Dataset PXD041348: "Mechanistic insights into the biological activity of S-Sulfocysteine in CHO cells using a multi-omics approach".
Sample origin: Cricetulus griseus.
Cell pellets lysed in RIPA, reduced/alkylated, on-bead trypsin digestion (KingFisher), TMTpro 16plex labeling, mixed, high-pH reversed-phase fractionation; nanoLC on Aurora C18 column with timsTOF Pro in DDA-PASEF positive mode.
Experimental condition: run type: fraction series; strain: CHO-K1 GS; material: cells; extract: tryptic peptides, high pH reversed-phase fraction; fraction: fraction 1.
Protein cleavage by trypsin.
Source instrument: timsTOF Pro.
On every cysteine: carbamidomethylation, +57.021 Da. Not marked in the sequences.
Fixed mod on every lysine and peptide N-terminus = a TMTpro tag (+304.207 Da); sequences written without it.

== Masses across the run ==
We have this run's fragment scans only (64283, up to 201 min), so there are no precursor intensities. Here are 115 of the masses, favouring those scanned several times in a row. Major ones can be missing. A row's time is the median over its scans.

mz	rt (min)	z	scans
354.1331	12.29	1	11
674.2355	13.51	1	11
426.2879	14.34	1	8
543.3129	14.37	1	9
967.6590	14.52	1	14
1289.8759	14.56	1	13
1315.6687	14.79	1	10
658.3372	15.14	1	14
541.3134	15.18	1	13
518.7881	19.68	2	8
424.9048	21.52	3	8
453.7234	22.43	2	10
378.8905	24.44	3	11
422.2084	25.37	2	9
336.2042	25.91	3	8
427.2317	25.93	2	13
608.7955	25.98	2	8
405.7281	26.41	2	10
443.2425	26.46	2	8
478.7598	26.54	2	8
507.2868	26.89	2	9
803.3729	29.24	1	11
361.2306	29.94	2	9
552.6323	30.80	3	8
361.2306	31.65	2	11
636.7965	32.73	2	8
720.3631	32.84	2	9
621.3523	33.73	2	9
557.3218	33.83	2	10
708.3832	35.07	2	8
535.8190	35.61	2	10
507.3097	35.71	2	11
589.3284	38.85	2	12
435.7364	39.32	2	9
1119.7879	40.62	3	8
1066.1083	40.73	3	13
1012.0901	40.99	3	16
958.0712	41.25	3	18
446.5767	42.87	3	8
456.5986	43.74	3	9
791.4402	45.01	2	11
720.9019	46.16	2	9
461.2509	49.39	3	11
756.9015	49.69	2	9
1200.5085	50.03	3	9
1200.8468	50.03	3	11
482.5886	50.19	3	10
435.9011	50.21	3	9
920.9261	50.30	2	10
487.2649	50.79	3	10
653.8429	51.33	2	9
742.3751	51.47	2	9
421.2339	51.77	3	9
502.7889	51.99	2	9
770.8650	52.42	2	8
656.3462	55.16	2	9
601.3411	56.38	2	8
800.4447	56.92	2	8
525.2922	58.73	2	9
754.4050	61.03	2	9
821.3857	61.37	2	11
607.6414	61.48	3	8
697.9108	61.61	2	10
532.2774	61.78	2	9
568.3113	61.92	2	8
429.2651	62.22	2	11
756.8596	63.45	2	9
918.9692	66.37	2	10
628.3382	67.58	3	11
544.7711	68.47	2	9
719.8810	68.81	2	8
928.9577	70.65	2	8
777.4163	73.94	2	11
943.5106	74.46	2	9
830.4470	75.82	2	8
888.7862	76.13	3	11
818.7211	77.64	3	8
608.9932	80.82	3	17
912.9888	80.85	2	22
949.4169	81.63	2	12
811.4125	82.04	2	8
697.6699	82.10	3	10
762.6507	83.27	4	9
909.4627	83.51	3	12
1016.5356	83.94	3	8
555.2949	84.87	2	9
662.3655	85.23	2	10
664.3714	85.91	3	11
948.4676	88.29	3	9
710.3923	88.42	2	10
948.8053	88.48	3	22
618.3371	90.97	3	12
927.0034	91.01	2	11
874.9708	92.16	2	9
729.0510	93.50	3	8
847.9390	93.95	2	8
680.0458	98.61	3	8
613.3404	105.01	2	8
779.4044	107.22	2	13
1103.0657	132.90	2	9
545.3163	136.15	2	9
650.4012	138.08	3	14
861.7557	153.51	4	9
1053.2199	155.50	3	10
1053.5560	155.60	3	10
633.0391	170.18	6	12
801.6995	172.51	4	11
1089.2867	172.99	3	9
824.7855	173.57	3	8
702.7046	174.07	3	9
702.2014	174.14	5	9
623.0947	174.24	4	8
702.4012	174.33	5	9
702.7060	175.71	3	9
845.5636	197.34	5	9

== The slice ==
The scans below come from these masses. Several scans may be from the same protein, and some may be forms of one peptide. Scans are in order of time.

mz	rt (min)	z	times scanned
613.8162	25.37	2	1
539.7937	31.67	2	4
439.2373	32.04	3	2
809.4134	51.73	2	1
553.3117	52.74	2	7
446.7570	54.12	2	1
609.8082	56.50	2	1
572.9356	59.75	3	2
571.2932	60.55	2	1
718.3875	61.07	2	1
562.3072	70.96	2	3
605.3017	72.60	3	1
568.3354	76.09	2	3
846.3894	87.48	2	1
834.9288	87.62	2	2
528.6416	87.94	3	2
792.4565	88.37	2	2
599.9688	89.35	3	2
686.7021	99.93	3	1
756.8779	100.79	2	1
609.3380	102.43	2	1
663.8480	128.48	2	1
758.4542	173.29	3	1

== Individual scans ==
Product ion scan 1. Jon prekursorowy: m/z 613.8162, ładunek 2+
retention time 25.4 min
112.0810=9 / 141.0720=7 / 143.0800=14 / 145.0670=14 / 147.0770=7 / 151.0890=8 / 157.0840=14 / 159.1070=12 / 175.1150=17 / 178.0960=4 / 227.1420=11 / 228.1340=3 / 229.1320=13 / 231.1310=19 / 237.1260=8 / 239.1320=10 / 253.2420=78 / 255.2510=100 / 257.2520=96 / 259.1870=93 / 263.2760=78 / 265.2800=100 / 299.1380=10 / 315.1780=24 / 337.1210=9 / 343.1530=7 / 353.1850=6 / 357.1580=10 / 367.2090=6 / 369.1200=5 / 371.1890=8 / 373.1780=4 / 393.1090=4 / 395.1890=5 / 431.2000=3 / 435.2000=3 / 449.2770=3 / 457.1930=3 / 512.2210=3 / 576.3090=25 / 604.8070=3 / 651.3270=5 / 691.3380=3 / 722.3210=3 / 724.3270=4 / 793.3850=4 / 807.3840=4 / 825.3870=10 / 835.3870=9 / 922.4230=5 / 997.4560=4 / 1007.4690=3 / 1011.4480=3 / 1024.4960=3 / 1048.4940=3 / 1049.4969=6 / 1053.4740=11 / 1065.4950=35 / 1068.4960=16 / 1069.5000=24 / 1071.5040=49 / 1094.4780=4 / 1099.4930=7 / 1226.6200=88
Peak assignments: y6 = 576.3090; y7 +D = 691.3380; y9 +GS = 835.3870; b4 = 651.3270; b6 +SS = 825.3870; y2-NH3 = 229.1320; b6-H2O = 807.3840; precursor-H2O 2+ = 604.8070; precursor = 1226.6200
Proposed peptide: SGSDSSVGAR
Match confidence: probable
Source protein: Dual E2 ubiquitin-conjugating enzyme/E3 ubiquitin-protein ligase BIRC6 (Birc6, A0A9J7GBH6)

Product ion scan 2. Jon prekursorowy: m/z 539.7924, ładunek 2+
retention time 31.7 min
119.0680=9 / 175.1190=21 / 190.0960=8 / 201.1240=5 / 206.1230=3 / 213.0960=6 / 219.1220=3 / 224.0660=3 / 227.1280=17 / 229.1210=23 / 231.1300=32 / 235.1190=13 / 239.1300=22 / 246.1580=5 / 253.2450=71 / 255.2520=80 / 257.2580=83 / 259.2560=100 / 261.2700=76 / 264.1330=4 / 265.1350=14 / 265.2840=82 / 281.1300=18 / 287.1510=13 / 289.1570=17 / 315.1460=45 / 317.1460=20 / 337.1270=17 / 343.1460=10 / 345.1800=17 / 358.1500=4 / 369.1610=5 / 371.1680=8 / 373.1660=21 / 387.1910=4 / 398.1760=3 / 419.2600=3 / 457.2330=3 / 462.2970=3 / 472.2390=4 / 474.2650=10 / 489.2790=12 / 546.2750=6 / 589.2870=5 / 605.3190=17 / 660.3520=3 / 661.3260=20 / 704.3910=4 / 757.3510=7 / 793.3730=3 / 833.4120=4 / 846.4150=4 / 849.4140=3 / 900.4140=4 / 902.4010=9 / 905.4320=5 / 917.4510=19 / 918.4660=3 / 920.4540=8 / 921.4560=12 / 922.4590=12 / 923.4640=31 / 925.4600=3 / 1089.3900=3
Peak assignments: y1 +R = 175.1190; y2 +A = 246.1580; y4 +VE = 474.2650; y5 +D = 589.2870; b1 +N = 419.2600; b3 +AD = 605.3190; b4 +V = 704.3910; y4-NH3 = 457.2330; y4-NH3 2+ = 229.1210; a2 = 462.2970
Proposed peptide: NADVEAR
Match confidence: probable
Source protein: Nuclear factor of activated T-cells 5 (Nfat5, A0A9J7JIB3)

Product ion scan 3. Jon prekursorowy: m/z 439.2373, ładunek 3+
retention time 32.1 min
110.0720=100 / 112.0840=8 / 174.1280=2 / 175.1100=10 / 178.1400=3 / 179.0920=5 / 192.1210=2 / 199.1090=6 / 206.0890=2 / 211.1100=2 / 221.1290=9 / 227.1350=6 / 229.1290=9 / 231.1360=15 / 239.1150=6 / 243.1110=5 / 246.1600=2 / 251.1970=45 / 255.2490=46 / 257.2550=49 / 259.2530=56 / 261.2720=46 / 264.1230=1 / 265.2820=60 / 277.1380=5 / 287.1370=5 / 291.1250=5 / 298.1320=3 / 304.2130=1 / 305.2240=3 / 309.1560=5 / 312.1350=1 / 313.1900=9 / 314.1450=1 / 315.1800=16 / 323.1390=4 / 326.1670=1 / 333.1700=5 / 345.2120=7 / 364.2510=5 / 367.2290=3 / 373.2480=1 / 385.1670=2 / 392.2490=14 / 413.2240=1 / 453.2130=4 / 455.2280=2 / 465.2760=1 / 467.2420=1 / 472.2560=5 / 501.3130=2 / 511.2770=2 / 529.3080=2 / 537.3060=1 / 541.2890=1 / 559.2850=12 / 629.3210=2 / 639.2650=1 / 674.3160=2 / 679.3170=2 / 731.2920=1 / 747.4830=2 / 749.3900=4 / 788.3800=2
Peak assignments: y2 +AR = 246.1600; y4 +PE = 472.2560; y5 +S = 559.2850; y6 +D = 674.3160; b1 +S = 392.2490; b2 +H = 529.3080; y2-NH3 = 229.1290; y4-NH3 = 455.2280; a1 = 364.2510; a2 = 501.3130; int. HLDS = 453.2130; imm(H) = 110.0720
Proposed peptide: SHLDSPEAR
Match confidence: confident
Source protein: RNA-binding protein 42 (I79_012803, G3HPT2)

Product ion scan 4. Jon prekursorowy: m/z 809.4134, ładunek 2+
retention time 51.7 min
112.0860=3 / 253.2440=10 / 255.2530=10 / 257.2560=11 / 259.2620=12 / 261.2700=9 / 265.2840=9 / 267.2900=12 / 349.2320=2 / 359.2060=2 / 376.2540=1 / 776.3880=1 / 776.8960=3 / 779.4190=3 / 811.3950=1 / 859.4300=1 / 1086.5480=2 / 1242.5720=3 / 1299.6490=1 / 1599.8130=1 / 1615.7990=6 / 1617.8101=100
Peak assignments: y3 +SPR = 359.2060; y9 = 859.4300; y14 = 1242.5720; b1 +A = 376.2540; precursor = 1617.8101; imm(R-NH3) = 112.0860
Proposed peptide: APGGGDAVGSADSPR
Match confidence: possible
Source protein: Uncharacterized protein C9orf40-like (I79_024685, G3ILC1), if the peptide is right

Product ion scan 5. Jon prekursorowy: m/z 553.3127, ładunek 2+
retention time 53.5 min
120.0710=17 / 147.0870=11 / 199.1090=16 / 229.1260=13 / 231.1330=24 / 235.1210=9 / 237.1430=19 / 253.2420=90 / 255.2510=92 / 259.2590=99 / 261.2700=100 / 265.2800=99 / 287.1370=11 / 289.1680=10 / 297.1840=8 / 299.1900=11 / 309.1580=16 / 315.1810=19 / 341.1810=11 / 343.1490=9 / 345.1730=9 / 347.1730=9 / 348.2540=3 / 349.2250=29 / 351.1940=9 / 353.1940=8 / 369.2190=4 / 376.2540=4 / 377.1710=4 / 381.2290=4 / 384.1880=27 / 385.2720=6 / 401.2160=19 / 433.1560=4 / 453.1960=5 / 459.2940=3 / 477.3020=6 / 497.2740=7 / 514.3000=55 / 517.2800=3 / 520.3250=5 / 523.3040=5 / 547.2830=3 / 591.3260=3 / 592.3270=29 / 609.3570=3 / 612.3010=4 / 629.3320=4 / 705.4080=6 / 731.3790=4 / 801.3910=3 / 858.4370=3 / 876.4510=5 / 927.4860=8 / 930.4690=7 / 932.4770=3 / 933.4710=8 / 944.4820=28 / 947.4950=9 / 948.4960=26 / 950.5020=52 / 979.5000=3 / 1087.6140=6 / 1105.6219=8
Peak assignments: y3 +PER = 401.2160; y4 +L = 514.3000; y5 +D = 629.3320; b1 +A = 376.2540; b2 +T = 477.3020; b3 +D = 592.3270; b4 +L = 705.4080; y2-NH3 = 287.1370; y3-NH3 = 384.1880; y4-NH3 = 497.2740; y5-NH3 = 612.3010; b2-H2O = 459.2940; a1 = 348.2540; precursor = 1105.6219
Proposed peptide: ATDLPER
Match confidence: probable
Source protein: Transcription elongation factor SPT6 (Supt6h, G3IGH6)

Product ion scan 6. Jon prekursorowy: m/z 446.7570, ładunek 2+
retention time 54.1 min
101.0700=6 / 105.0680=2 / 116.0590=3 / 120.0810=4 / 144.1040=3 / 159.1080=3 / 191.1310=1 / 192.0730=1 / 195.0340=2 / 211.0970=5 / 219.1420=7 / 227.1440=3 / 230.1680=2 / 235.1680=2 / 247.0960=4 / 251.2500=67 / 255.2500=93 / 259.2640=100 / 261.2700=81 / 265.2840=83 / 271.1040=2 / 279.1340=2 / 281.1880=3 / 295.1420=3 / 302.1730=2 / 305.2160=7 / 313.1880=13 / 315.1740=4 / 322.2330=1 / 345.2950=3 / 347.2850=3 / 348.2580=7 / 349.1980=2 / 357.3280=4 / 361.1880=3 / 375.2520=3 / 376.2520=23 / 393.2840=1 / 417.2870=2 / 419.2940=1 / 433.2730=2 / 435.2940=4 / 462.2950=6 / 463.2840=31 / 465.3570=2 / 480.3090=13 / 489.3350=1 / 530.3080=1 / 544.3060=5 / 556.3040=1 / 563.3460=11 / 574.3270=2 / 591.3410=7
Peak assignments: no assignments
Proposed peptide: unknown

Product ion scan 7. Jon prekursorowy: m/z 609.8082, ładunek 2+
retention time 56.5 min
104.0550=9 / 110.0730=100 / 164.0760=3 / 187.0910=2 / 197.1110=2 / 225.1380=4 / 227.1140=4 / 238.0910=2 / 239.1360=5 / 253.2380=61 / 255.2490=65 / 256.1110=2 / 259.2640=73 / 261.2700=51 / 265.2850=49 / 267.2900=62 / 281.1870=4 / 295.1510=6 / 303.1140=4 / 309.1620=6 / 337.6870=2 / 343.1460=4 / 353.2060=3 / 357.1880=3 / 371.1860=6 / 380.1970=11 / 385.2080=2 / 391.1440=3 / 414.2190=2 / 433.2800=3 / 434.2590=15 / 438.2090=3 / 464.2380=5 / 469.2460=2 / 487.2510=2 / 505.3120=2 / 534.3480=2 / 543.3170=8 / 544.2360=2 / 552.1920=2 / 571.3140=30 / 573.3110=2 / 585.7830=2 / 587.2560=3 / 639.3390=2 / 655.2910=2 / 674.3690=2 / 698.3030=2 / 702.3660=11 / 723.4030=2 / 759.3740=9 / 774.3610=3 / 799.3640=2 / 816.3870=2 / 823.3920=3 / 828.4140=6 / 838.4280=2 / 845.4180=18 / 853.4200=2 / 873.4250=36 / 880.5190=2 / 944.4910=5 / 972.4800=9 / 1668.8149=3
Peak assignments: b1 +E = 434.2590; b2 +H = 571.3140; b3 +M = 702.3660; b4 +G = 759.3740; b4 2+ = 380.1970; b5 +N = 873.4250; b6 +V = 972.4800; b4-H2O 2+ = 371.1860; a2 = 543.3170; a3 = 674.3690; int. MGN = 303.1140; imm(M) = 104.0550; imm(H) = 110.0730
Proposed peptide: EHMGNVVE
Match confidence: probable
Source protein: Huntingtin interacting protein K (Hypk, A0A8C2LC79)

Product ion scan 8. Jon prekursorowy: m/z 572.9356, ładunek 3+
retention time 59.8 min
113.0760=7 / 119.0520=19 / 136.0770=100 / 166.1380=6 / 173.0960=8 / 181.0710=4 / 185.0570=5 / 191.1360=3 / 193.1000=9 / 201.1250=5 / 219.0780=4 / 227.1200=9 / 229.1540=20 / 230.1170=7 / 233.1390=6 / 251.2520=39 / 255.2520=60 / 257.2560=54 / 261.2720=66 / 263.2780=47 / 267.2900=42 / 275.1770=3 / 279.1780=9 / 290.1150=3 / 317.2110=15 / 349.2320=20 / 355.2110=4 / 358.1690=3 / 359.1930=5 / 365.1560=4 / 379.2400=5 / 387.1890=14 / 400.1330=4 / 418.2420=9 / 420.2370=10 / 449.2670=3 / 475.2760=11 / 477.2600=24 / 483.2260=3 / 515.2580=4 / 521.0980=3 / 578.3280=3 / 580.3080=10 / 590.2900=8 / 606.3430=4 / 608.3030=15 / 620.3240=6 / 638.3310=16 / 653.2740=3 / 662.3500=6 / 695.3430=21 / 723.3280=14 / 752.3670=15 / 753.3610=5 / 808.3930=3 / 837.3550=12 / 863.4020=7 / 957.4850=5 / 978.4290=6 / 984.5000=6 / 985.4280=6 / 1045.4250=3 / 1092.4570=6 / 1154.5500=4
Peak assignments: y4 = 418.2420; y6 +YG = 638.3310; y7 +G = 695.3430; y8 +G = 752.3670; b1 +D = 420.2370; b2 +G = 477.2600; b3 +M = 608.3030; b4 +D = 723.3280; y6-H2O = 620.3240; y9-NH3 = 863.4020; y11-NH3 = 1092.4570; b3-H2O = 590.2900; a2 = 449.2670; a3 = 580.3080; imm(Y) = 136.0770
Proposed peptide: DGMDNQGGYGSVGR
Match confidence: confident
Source protein: Heterogeneous nuclear ribonucleoprotein H3 (Hnrnph3, A0A8C2N1F1)

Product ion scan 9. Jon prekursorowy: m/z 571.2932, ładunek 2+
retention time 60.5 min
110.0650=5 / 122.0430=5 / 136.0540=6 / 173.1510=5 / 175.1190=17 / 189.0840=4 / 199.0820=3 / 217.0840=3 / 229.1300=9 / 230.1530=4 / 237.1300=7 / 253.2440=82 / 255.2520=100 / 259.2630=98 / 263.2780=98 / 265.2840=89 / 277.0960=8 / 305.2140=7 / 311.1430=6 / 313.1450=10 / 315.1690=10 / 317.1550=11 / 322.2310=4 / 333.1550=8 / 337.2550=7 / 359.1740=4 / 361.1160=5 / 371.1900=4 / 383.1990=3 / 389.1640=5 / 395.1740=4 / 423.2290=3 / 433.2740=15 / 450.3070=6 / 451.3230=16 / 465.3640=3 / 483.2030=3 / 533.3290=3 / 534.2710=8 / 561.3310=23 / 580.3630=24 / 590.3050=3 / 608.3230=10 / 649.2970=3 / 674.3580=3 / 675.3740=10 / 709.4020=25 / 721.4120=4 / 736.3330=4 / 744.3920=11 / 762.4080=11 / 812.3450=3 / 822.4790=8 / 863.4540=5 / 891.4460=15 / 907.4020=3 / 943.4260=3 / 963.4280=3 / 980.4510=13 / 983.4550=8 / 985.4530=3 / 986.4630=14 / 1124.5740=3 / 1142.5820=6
Peak assignments: y1 +R = 175.1190; y4 +LMD = 534.2710; y5 +D = 649.2970; y6 +S = 736.3330; b3 +TSD = 608.3230; b4 +L = 721.4120; b3-H2O = 590.3050; cleaved tag = 305.2140
Proposed peptide: TSDLMDR
Match confidence: probable
Source protein: Transcription elongation factor SPT6 (Supt6h, G3IGH6)
Probable co-eluting peptide: QQNSELEEK/3 at m/z 571.65, with y1 = 451.3230; b2 = 561.3310; y2 = 580.3630; b3 = 675.3740; y3 = 709.4020; b4 = 762.4080; b5 = 891.4460

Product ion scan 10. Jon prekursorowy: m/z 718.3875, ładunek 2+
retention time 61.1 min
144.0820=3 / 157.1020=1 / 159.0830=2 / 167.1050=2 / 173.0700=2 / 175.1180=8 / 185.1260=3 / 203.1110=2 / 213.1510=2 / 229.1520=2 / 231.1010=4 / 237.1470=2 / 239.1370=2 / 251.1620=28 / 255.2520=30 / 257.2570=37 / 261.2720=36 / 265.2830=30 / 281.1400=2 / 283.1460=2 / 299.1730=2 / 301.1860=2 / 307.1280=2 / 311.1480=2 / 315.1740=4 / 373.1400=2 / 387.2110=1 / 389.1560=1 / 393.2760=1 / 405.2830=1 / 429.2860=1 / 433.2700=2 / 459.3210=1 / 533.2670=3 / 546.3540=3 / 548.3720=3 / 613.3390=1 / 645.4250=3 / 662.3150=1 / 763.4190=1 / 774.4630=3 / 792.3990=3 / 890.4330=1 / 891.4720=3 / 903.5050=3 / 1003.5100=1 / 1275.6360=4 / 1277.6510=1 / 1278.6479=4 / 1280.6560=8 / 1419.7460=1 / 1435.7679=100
Peak assignments: y1 +R = 175.1180; y4 +TQE = 533.2670; y5 +E = 662.3150; y7 +VE = 890.4330; y8 +L = 1003.5100; b1 +Q = 433.2700; b2 +L = 546.3540; b3 +V = 645.4250; b4 +E = 774.4630; b5 +E = 903.5050; a1 = 405.2830; precursor = 1435.7679
Proposed peptide: QLVEETQER
Match confidence: probable
Source protein: RNA-binding protein 42 (I79_012803, G3HPT2)

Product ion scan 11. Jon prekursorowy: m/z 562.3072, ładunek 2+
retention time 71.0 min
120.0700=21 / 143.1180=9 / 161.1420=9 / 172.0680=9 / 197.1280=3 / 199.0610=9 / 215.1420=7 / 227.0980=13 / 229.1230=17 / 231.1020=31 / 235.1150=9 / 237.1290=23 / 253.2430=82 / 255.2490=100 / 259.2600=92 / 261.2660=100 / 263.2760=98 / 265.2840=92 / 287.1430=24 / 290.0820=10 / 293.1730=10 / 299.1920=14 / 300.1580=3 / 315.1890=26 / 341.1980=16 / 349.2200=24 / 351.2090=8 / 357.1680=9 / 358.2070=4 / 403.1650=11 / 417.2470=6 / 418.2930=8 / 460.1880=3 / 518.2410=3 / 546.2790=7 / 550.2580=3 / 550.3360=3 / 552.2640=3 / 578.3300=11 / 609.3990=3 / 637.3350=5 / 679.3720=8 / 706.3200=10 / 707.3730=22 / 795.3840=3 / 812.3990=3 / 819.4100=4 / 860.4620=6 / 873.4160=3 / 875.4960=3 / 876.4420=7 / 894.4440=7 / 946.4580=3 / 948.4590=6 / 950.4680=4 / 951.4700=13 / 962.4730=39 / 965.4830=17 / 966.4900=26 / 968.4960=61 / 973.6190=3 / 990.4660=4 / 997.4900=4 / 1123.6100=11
Peak assignments: no assignments
Proposed peptide: none found

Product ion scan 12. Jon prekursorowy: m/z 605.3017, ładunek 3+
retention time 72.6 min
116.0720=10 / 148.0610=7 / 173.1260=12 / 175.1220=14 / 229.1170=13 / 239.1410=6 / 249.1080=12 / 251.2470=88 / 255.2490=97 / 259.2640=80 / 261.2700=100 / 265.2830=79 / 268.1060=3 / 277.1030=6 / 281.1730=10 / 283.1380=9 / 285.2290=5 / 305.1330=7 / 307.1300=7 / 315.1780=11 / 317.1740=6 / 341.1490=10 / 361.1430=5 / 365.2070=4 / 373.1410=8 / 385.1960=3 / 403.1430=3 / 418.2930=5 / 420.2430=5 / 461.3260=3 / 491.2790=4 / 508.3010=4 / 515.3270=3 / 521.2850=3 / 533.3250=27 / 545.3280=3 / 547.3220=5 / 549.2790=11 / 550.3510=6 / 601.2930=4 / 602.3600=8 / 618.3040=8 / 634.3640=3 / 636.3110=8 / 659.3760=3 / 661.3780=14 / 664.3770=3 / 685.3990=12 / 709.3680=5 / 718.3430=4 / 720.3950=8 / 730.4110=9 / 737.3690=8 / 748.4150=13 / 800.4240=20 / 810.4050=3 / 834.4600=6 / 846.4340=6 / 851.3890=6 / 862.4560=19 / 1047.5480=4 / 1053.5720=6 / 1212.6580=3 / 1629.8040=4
Peak assignments: y1 +R = 175.1220; y4 +LVQ = 515.3270; y5 +S = 602.3600; b1 +D = 420.2430; b2 +E = 549.2790; b3 +S = 636.3110; b4 +T = 737.3690; y6-CH4SO = 685.3990; y7-CH4SO = 800.4240; b3-H2O = 618.3040; a2 = 521.2850; a4 = 709.3680
Proposed peptide: DESTNVDM(+15.99)SLVQR
Match confidence: probable
Source protein: Annexin (Anxa11, G3HHA9)

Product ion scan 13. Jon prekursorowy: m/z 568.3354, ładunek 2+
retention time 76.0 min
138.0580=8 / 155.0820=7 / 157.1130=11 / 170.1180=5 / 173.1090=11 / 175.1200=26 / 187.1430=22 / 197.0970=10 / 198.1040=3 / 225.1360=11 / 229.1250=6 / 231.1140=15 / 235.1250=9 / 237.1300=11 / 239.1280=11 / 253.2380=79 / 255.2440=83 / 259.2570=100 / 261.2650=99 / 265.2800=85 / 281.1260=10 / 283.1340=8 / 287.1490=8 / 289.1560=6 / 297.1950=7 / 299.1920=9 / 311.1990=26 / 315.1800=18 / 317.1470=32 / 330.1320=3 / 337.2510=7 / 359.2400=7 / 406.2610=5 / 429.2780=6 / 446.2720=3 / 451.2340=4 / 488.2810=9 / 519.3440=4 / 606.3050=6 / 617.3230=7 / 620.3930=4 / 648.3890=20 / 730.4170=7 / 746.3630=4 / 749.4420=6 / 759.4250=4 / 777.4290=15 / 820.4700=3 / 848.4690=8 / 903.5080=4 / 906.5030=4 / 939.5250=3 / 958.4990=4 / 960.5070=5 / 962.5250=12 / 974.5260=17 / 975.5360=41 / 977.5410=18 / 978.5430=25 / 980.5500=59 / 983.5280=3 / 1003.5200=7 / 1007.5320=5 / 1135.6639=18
Peak assignments: y1 +R = 175.1200; y3 +AI = 359.2400; y4 +E = 488.2810; y5 +E = 617.3230; y6 +L = 730.4170; b1 +T = 406.2610; b2 +L = 519.3440; b3 +E = 648.3890; b4 +E = 777.4290; b5 +A = 848.4690; b4-H2O = 759.4250; a3 = 620.3930; a5 = 820.4700; precursor = 1135.6639
Proposed peptide: TLEEAIR
Match confidence: likely
Other contenders: TIEELAR (unlikely)
More than one sequence is compatible with the scan.
Source protein: Annexin (Anxa11, G3HHA9), if the peptide is right

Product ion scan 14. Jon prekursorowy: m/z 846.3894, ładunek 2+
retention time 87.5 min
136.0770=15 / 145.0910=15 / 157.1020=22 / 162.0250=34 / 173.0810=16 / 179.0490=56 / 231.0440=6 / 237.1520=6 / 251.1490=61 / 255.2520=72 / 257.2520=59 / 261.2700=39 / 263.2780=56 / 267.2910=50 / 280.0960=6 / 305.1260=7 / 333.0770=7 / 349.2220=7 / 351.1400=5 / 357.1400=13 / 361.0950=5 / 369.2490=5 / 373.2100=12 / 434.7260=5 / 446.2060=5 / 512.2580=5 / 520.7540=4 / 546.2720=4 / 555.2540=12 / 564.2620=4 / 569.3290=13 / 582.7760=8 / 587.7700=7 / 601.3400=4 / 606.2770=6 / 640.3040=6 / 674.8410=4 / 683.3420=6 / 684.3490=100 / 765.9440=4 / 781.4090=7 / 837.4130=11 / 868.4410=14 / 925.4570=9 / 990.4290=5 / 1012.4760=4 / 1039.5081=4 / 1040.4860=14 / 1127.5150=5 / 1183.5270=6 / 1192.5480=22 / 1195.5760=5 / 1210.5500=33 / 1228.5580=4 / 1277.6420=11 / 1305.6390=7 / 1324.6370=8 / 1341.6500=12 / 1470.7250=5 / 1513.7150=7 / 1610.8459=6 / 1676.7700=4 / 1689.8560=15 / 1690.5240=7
Peak assignments: no assignments
Proposed peptide: not identified

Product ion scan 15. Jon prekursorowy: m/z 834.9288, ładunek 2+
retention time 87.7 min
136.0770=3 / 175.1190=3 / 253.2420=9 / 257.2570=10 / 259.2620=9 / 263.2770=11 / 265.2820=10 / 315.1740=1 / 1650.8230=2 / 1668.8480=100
Peak assignments: y1 +R = 175.1190; precursor = 1668.8480; imm(Y) = 136.0770
Proposed peptide: DVQELYAAGENR
Match confidence: possible
Source protein: Annexin (Anxa11, G3HHA9), if the peptide is right

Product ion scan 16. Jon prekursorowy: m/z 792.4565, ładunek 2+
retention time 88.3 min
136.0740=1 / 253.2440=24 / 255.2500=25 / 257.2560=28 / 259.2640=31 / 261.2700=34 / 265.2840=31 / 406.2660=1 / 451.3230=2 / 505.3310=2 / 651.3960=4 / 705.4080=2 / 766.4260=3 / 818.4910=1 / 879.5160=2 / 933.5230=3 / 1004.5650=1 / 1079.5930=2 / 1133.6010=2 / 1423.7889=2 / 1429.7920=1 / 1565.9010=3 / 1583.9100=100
Peak assignments: y1 +K = 451.3230; y3 +AE = 651.3960; y4 +D = 766.4260; y5 +L = 879.5160; y7 +AE = 1079.5930; b1 +T = 406.2660; b2 +V = 505.3310; b4 +AE = 705.4080; b5 +L = 818.4910; b6 +D = 933.5230; b7 +A = 1004.5650; b8 +E = 1133.6010; precursor = 1583.9100
Proposed peptide: TVAELDAEK
Match confidence: probable
Source protein: NAD(P) transhydrogenase, mitochondrial (LOC100766566, A0A8C2MVI4)

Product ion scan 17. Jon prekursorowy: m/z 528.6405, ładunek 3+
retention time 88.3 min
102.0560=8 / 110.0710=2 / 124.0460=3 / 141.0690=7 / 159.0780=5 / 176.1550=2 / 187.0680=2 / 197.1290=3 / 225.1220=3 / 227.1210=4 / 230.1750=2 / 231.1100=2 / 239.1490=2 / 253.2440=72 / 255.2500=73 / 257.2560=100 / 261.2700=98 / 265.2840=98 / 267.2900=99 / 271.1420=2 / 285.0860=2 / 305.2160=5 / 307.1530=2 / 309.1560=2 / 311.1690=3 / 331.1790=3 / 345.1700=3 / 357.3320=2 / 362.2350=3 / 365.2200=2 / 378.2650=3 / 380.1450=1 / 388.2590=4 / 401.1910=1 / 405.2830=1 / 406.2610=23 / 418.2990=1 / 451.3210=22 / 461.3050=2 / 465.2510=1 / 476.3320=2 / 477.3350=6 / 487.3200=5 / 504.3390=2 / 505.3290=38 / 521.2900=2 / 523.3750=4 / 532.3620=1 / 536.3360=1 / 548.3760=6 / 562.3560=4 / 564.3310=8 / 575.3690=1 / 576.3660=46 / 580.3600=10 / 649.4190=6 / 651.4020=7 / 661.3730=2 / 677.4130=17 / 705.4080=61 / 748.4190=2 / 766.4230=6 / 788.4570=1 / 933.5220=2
The same neutral mass as scan 16, at another charge and at about the same time. Shared peaks include that scan's b1, b2, b4, b6, y1, y3 and y4.
Peak assignments: y1 +K = 451.3210; y2 +E = 580.3600; y3 +A = 651.4020; y4 +D = 766.4230; b1 +T = 406.2610; b2 +V = 505.3290; b3 +A = 576.3660; b4 +E = 705.4080; b6 +LD = 933.5220; y2-H2O = 562.3560; y4-H2O = 748.4190; b2-H2O = 487.3200; a1 = 378.2650; a2 = 477.3350; a3 = 548.3760; a4 = 677.4130; imm(E) = 102.0560; cleaved tag = 305.2160
Proposed peptide: TVAELDAEK
Match confidence: confident
Source protein: NAD(P) transhydrogenase, mitochondrial (LOC100766566, A0A8C2MVI4)

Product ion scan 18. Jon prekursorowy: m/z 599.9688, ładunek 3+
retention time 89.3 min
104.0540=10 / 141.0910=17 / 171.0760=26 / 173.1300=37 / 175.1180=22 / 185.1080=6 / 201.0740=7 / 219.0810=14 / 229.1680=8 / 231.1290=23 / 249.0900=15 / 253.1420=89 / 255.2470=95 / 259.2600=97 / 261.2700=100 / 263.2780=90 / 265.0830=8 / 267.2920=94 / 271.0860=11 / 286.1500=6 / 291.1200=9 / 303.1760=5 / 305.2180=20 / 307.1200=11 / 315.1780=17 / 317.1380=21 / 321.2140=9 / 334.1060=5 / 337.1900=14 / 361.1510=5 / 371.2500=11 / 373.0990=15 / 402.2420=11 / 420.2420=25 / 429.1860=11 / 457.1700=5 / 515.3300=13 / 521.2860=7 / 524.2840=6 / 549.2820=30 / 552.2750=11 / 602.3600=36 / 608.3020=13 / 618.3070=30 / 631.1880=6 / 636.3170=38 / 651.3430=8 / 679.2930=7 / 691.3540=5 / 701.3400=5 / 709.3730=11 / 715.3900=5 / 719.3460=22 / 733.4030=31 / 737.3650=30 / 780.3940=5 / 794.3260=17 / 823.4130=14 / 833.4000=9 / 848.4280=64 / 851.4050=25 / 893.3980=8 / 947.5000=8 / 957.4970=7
Relative to scan 12, this peptide measures about 16.00 Da lighter. Recurring here: scan 12's b1, b2, b3, b4, y1, y4 and y5.
Peak assignments: y1 +R = 175.1180; y2 +Q = 303.1760; y3 +V = 402.2420; y4 +L = 515.3300; y5 +S = 602.3600; y6 +M = 733.4030; y7 +D = 848.4280; y8 +V = 947.5000; b1 +D = 420.2420; b2 +E = 549.2820; b3 +S = 636.3170; b4 +T = 737.3650; b5 +N = 851.4050; y2-NH3 = 286.1500; y6-H2O = 715.3900; b3-H2O = 618.3070; b4-H2O = 719.3460; b5-H2O = 833.4000; a2 = 521.2860; a5 = 823.4130; int. DMS = 334.1060; imm(M) = 104.0540
Proposed peptide: DESTNVDMSLVQR
Match confidence: confident
Source protein: Annexin (Anxa11, G3HHA9)

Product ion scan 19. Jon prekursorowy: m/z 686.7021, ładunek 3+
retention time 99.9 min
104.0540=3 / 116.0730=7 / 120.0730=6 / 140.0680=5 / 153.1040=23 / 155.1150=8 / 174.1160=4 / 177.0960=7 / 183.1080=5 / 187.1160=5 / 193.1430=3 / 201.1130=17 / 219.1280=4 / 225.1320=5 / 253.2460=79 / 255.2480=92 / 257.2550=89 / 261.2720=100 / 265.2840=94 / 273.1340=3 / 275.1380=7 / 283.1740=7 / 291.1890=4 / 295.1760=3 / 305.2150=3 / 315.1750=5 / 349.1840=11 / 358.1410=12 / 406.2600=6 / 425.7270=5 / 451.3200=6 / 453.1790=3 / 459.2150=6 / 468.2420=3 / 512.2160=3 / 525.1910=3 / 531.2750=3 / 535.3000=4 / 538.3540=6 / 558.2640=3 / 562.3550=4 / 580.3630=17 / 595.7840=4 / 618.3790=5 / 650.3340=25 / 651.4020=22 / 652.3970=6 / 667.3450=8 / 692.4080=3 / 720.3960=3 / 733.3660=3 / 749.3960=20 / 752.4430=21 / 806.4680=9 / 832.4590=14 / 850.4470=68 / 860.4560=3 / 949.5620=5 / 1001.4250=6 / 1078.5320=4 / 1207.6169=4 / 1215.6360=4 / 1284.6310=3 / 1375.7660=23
Peak assignments: y1 +K = 451.3200; y2 +E = 580.3630; y3 +A = 651.4020; y4 +T = 752.4430; b1 +T = 406.2600; b2 +E = 535.3000; b3 +D = 650.3340; b4 +V = 749.3960; b5 +T = 850.4470; b7 +PM = 1078.5320; y2-H2O = 562.3550; int. PME = 358.1410; imm(M) = 104.0540; cleaved tag = 305.2150
Proposed peptide: TEDVTPMEVTAEK
Match confidence: confident
Source protein: Nuclear factor of activated T-cells 5 (Nfat5, A0A9J7JIB3)

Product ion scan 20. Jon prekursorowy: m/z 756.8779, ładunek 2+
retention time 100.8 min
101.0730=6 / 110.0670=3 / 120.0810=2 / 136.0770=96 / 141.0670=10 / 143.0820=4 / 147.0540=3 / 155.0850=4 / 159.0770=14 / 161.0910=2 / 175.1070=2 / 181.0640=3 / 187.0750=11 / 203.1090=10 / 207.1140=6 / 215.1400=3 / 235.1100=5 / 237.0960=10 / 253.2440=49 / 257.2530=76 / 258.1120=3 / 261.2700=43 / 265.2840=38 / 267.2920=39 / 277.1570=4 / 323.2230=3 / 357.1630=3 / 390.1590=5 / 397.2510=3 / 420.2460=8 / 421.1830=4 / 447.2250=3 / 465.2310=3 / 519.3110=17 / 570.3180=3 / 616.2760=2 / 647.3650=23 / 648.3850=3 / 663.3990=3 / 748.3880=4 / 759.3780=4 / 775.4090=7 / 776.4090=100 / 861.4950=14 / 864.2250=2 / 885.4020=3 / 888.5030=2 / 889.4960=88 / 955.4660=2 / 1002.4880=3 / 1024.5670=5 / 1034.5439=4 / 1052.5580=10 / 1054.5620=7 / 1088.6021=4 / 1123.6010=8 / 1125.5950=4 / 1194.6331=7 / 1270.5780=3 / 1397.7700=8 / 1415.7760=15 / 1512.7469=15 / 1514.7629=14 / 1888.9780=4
Peak assignments: y4 = 390.1590; b1 +D = 420.2460; b2 +V = 519.3110; b3 +Q = 647.3650; b4 +E = 776.4090; b5 +L = 889.4960; b6 +Y = 1052.5580; b7 +A = 1123.6010; b8 +A = 1194.6331; b4-NH3 = 759.3780; b6-H2O = 1034.5439; a5 = 861.4950; a6 = 1024.5670; precursor = 1512.7469; int. AA = 143.0820; int. YA-CO = 207.1140; int. YA = 235.1100; int. LY = 277.1570; imm(Y) = 136.0770
Proposed peptide: DVQELYAAGEN
Match confidence: confident
Source protein: Annexin (Anxa11, G3HHA9)

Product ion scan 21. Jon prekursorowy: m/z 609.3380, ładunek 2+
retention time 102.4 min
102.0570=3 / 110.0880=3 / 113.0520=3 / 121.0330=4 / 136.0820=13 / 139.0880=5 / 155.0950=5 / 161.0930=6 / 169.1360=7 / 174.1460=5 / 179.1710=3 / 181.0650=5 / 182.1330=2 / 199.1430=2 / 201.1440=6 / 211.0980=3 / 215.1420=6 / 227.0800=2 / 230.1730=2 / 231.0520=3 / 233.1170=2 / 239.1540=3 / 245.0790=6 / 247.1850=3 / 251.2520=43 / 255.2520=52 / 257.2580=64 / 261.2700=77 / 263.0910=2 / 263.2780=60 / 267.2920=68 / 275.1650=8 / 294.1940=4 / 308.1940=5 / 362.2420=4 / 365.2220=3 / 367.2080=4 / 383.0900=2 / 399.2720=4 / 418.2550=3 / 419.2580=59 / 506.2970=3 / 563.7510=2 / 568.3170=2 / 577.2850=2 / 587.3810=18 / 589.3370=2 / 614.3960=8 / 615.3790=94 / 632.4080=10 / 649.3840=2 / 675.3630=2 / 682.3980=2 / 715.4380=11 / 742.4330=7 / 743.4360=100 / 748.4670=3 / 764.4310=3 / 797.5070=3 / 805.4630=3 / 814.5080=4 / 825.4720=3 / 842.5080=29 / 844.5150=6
Peak assignments: y2 +ED = 263.0910; b1 +G = 362.2420; b2 +G = 419.2580; b4 +PV = 615.3790; b5 +Q = 743.4360; b6 +V = 842.5080; y2-H2O = 245.0790; b6-NH3 = 825.4720; a4 = 587.3810; a6 = 814.5080
Proposed peptide: GGPVQVLED
Match confidence: confident
Source protein: Methanethiol oxidase (H671_1g1427, A0A2Z6L8N0)

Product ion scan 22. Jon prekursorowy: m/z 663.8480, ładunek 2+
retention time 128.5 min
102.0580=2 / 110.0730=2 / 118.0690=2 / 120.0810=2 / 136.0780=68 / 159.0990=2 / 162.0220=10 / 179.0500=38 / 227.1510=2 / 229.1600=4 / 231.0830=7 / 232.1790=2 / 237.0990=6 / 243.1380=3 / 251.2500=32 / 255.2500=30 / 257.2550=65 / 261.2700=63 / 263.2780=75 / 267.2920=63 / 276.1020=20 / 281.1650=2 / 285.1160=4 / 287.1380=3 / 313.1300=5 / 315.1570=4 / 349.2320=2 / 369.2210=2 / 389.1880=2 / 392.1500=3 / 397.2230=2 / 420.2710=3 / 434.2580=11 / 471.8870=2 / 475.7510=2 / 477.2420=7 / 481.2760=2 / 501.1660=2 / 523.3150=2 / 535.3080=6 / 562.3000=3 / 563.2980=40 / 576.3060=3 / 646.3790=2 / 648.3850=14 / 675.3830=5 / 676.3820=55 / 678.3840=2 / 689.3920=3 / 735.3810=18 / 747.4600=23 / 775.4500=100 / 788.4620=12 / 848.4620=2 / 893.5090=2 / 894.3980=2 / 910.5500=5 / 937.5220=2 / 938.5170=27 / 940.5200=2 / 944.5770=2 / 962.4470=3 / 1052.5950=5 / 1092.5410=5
Peak assignments: y1 +C = 179.0500; y2 +P = 276.1020; y3 +L = 389.1880; b1 +E = 434.2580; b2 +E = 563.2980; b3 +I = 676.3820; b4 +V = 775.4500; b5 +Y = 938.5170; a2 = 535.3080; a3 = 648.3850; a4 = 747.4600; imm(Y) = 136.0780
Proposed peptide: EEIVYLPC
Match confidence: confident
Source protein: Methanethiol oxidase (H671_1g1427, A0A2Z6L8N0)

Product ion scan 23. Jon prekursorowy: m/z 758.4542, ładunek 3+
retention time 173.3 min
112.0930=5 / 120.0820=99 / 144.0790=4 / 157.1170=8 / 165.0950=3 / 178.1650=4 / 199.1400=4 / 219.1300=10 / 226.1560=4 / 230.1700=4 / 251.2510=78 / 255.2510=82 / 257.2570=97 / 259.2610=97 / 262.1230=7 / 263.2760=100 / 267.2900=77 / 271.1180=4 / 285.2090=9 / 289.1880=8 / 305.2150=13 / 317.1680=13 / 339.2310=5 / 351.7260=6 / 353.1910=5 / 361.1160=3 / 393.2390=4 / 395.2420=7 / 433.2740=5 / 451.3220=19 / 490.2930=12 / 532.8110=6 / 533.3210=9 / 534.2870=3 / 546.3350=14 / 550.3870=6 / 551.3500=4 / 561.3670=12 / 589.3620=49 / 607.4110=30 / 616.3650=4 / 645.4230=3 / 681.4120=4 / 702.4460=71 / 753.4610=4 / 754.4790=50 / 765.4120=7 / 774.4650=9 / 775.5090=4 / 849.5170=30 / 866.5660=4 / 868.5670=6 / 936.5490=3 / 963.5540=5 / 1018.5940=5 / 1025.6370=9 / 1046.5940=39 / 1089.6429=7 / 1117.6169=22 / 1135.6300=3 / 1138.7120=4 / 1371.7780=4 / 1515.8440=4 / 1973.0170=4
Peak assignments: y1 +K = 451.3220; y2 +V = 550.3870; y3 +G = 607.4110; y4 +F = 754.4790; y7 +GTI = 1025.6370; y8 +L = 1138.7120; b2 +AN = 490.2930; b3 +V = 589.3620; b4 +I = 702.4460; b5 +F = 849.5170; b6 +N = 963.5540; b8 +TA = 1135.6300; b7-H2O = 1046.5940; b8-H2O = 1117.6169; a3 = 561.3670; imm(F) = 120.0820; cleaved tag = 305.2150
Proposed peptide: ANVIFNTALGTIFGVK
Match confidence: confident
Source protein: Sulfide:quinone oxidoreductase, mitochondrial (Sqor, A0A8C2MSC4)

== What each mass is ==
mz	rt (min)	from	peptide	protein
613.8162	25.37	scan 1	SGSDSSVGAR	Birc6
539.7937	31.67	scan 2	NADVEAR	Nfat5
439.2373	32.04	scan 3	SHLDSPEAR	RNA-binding protein 42 (G3HPT2)
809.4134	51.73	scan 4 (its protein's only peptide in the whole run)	APGGGDAVGSADSPR (uncertain)	Uncharacterized protein C9orf40-like (G3ILC1), if the peptide is right (rests on one peptide)
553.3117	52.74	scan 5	ATDLPER	Supt6h
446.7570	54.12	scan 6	not assigned	-
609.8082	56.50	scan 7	EHMGNVVE	Hypk
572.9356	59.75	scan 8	DGMDNQGGYGSVGR	Hnrnph3
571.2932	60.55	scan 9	TSDLMDR	Supt6h
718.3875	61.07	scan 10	QLVEETQER	RNA-binding protein 42 (G3HPT2)
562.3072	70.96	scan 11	not assigned	-
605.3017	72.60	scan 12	DESTNVDM(+15.99)SLVQR	Anxa11
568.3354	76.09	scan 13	TLEEAIR (uncertain)	Anxa11, if the peptide is right
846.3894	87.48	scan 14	not assigned	-
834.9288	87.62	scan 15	DVQELYAAGENR (uncertain)	Anxa11, if the peptide is right
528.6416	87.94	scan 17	TVAELDAEK	NAD(P) transhydrogenase, mitochondrial (A0A8C2MVI4)
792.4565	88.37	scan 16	TVAELDAEK	NAD(P) transhydrogenase, mitochondrial (A0A8C2MVI4)
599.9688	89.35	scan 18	DESTNVDMSLVQR	Anxa11
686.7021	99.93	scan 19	TEDVTPMEVTAEK	Nfat5
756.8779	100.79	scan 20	DVQELYAAGEN	Anxa11
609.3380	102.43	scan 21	GGPVQVLED	Methanethiol oxidase (A0A2Z6L8N0)
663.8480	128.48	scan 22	EEIVYLPC	Methanethiol oxidase (A0A2Z6L8N0)
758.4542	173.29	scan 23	ANVIFNTALGTIFGVK	Sqor

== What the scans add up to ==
- Scans 2 and 19: 2 peptides of Nuclear factor of activated T-cells 5 (Nfat5, A0A9J7JIB3). These scans cover residues 410-416 and 622-634 of its 1552 residues.
- Scans 3 and 10: 2 peptides of RNA-binding protein 42 (I79_012803, G3HPT2). These scans cover residues 273-281 and 473-481 of its 711 residues.
- Scans 5 and 9: 2 peptides of Transcription elongation factor SPT6 (Supt6h, G3IGH6). These scans cover residues 290-296 and 1282-1288 of its 1725 residues.
- Scans 12, 18 and 20: 2 peptides of Annexin (Anxa11, G3HHA9). These scans cover residues 345-368 of its 503 residues. Scans 13 and 15 may belong here too.
- Scans 21 and 22: 2 peptides of Methanethiol oxidase (H671_1g1427, A0A2Z6L8N0). These scans cover residues 87-94 and 462-470 of its 576 residues.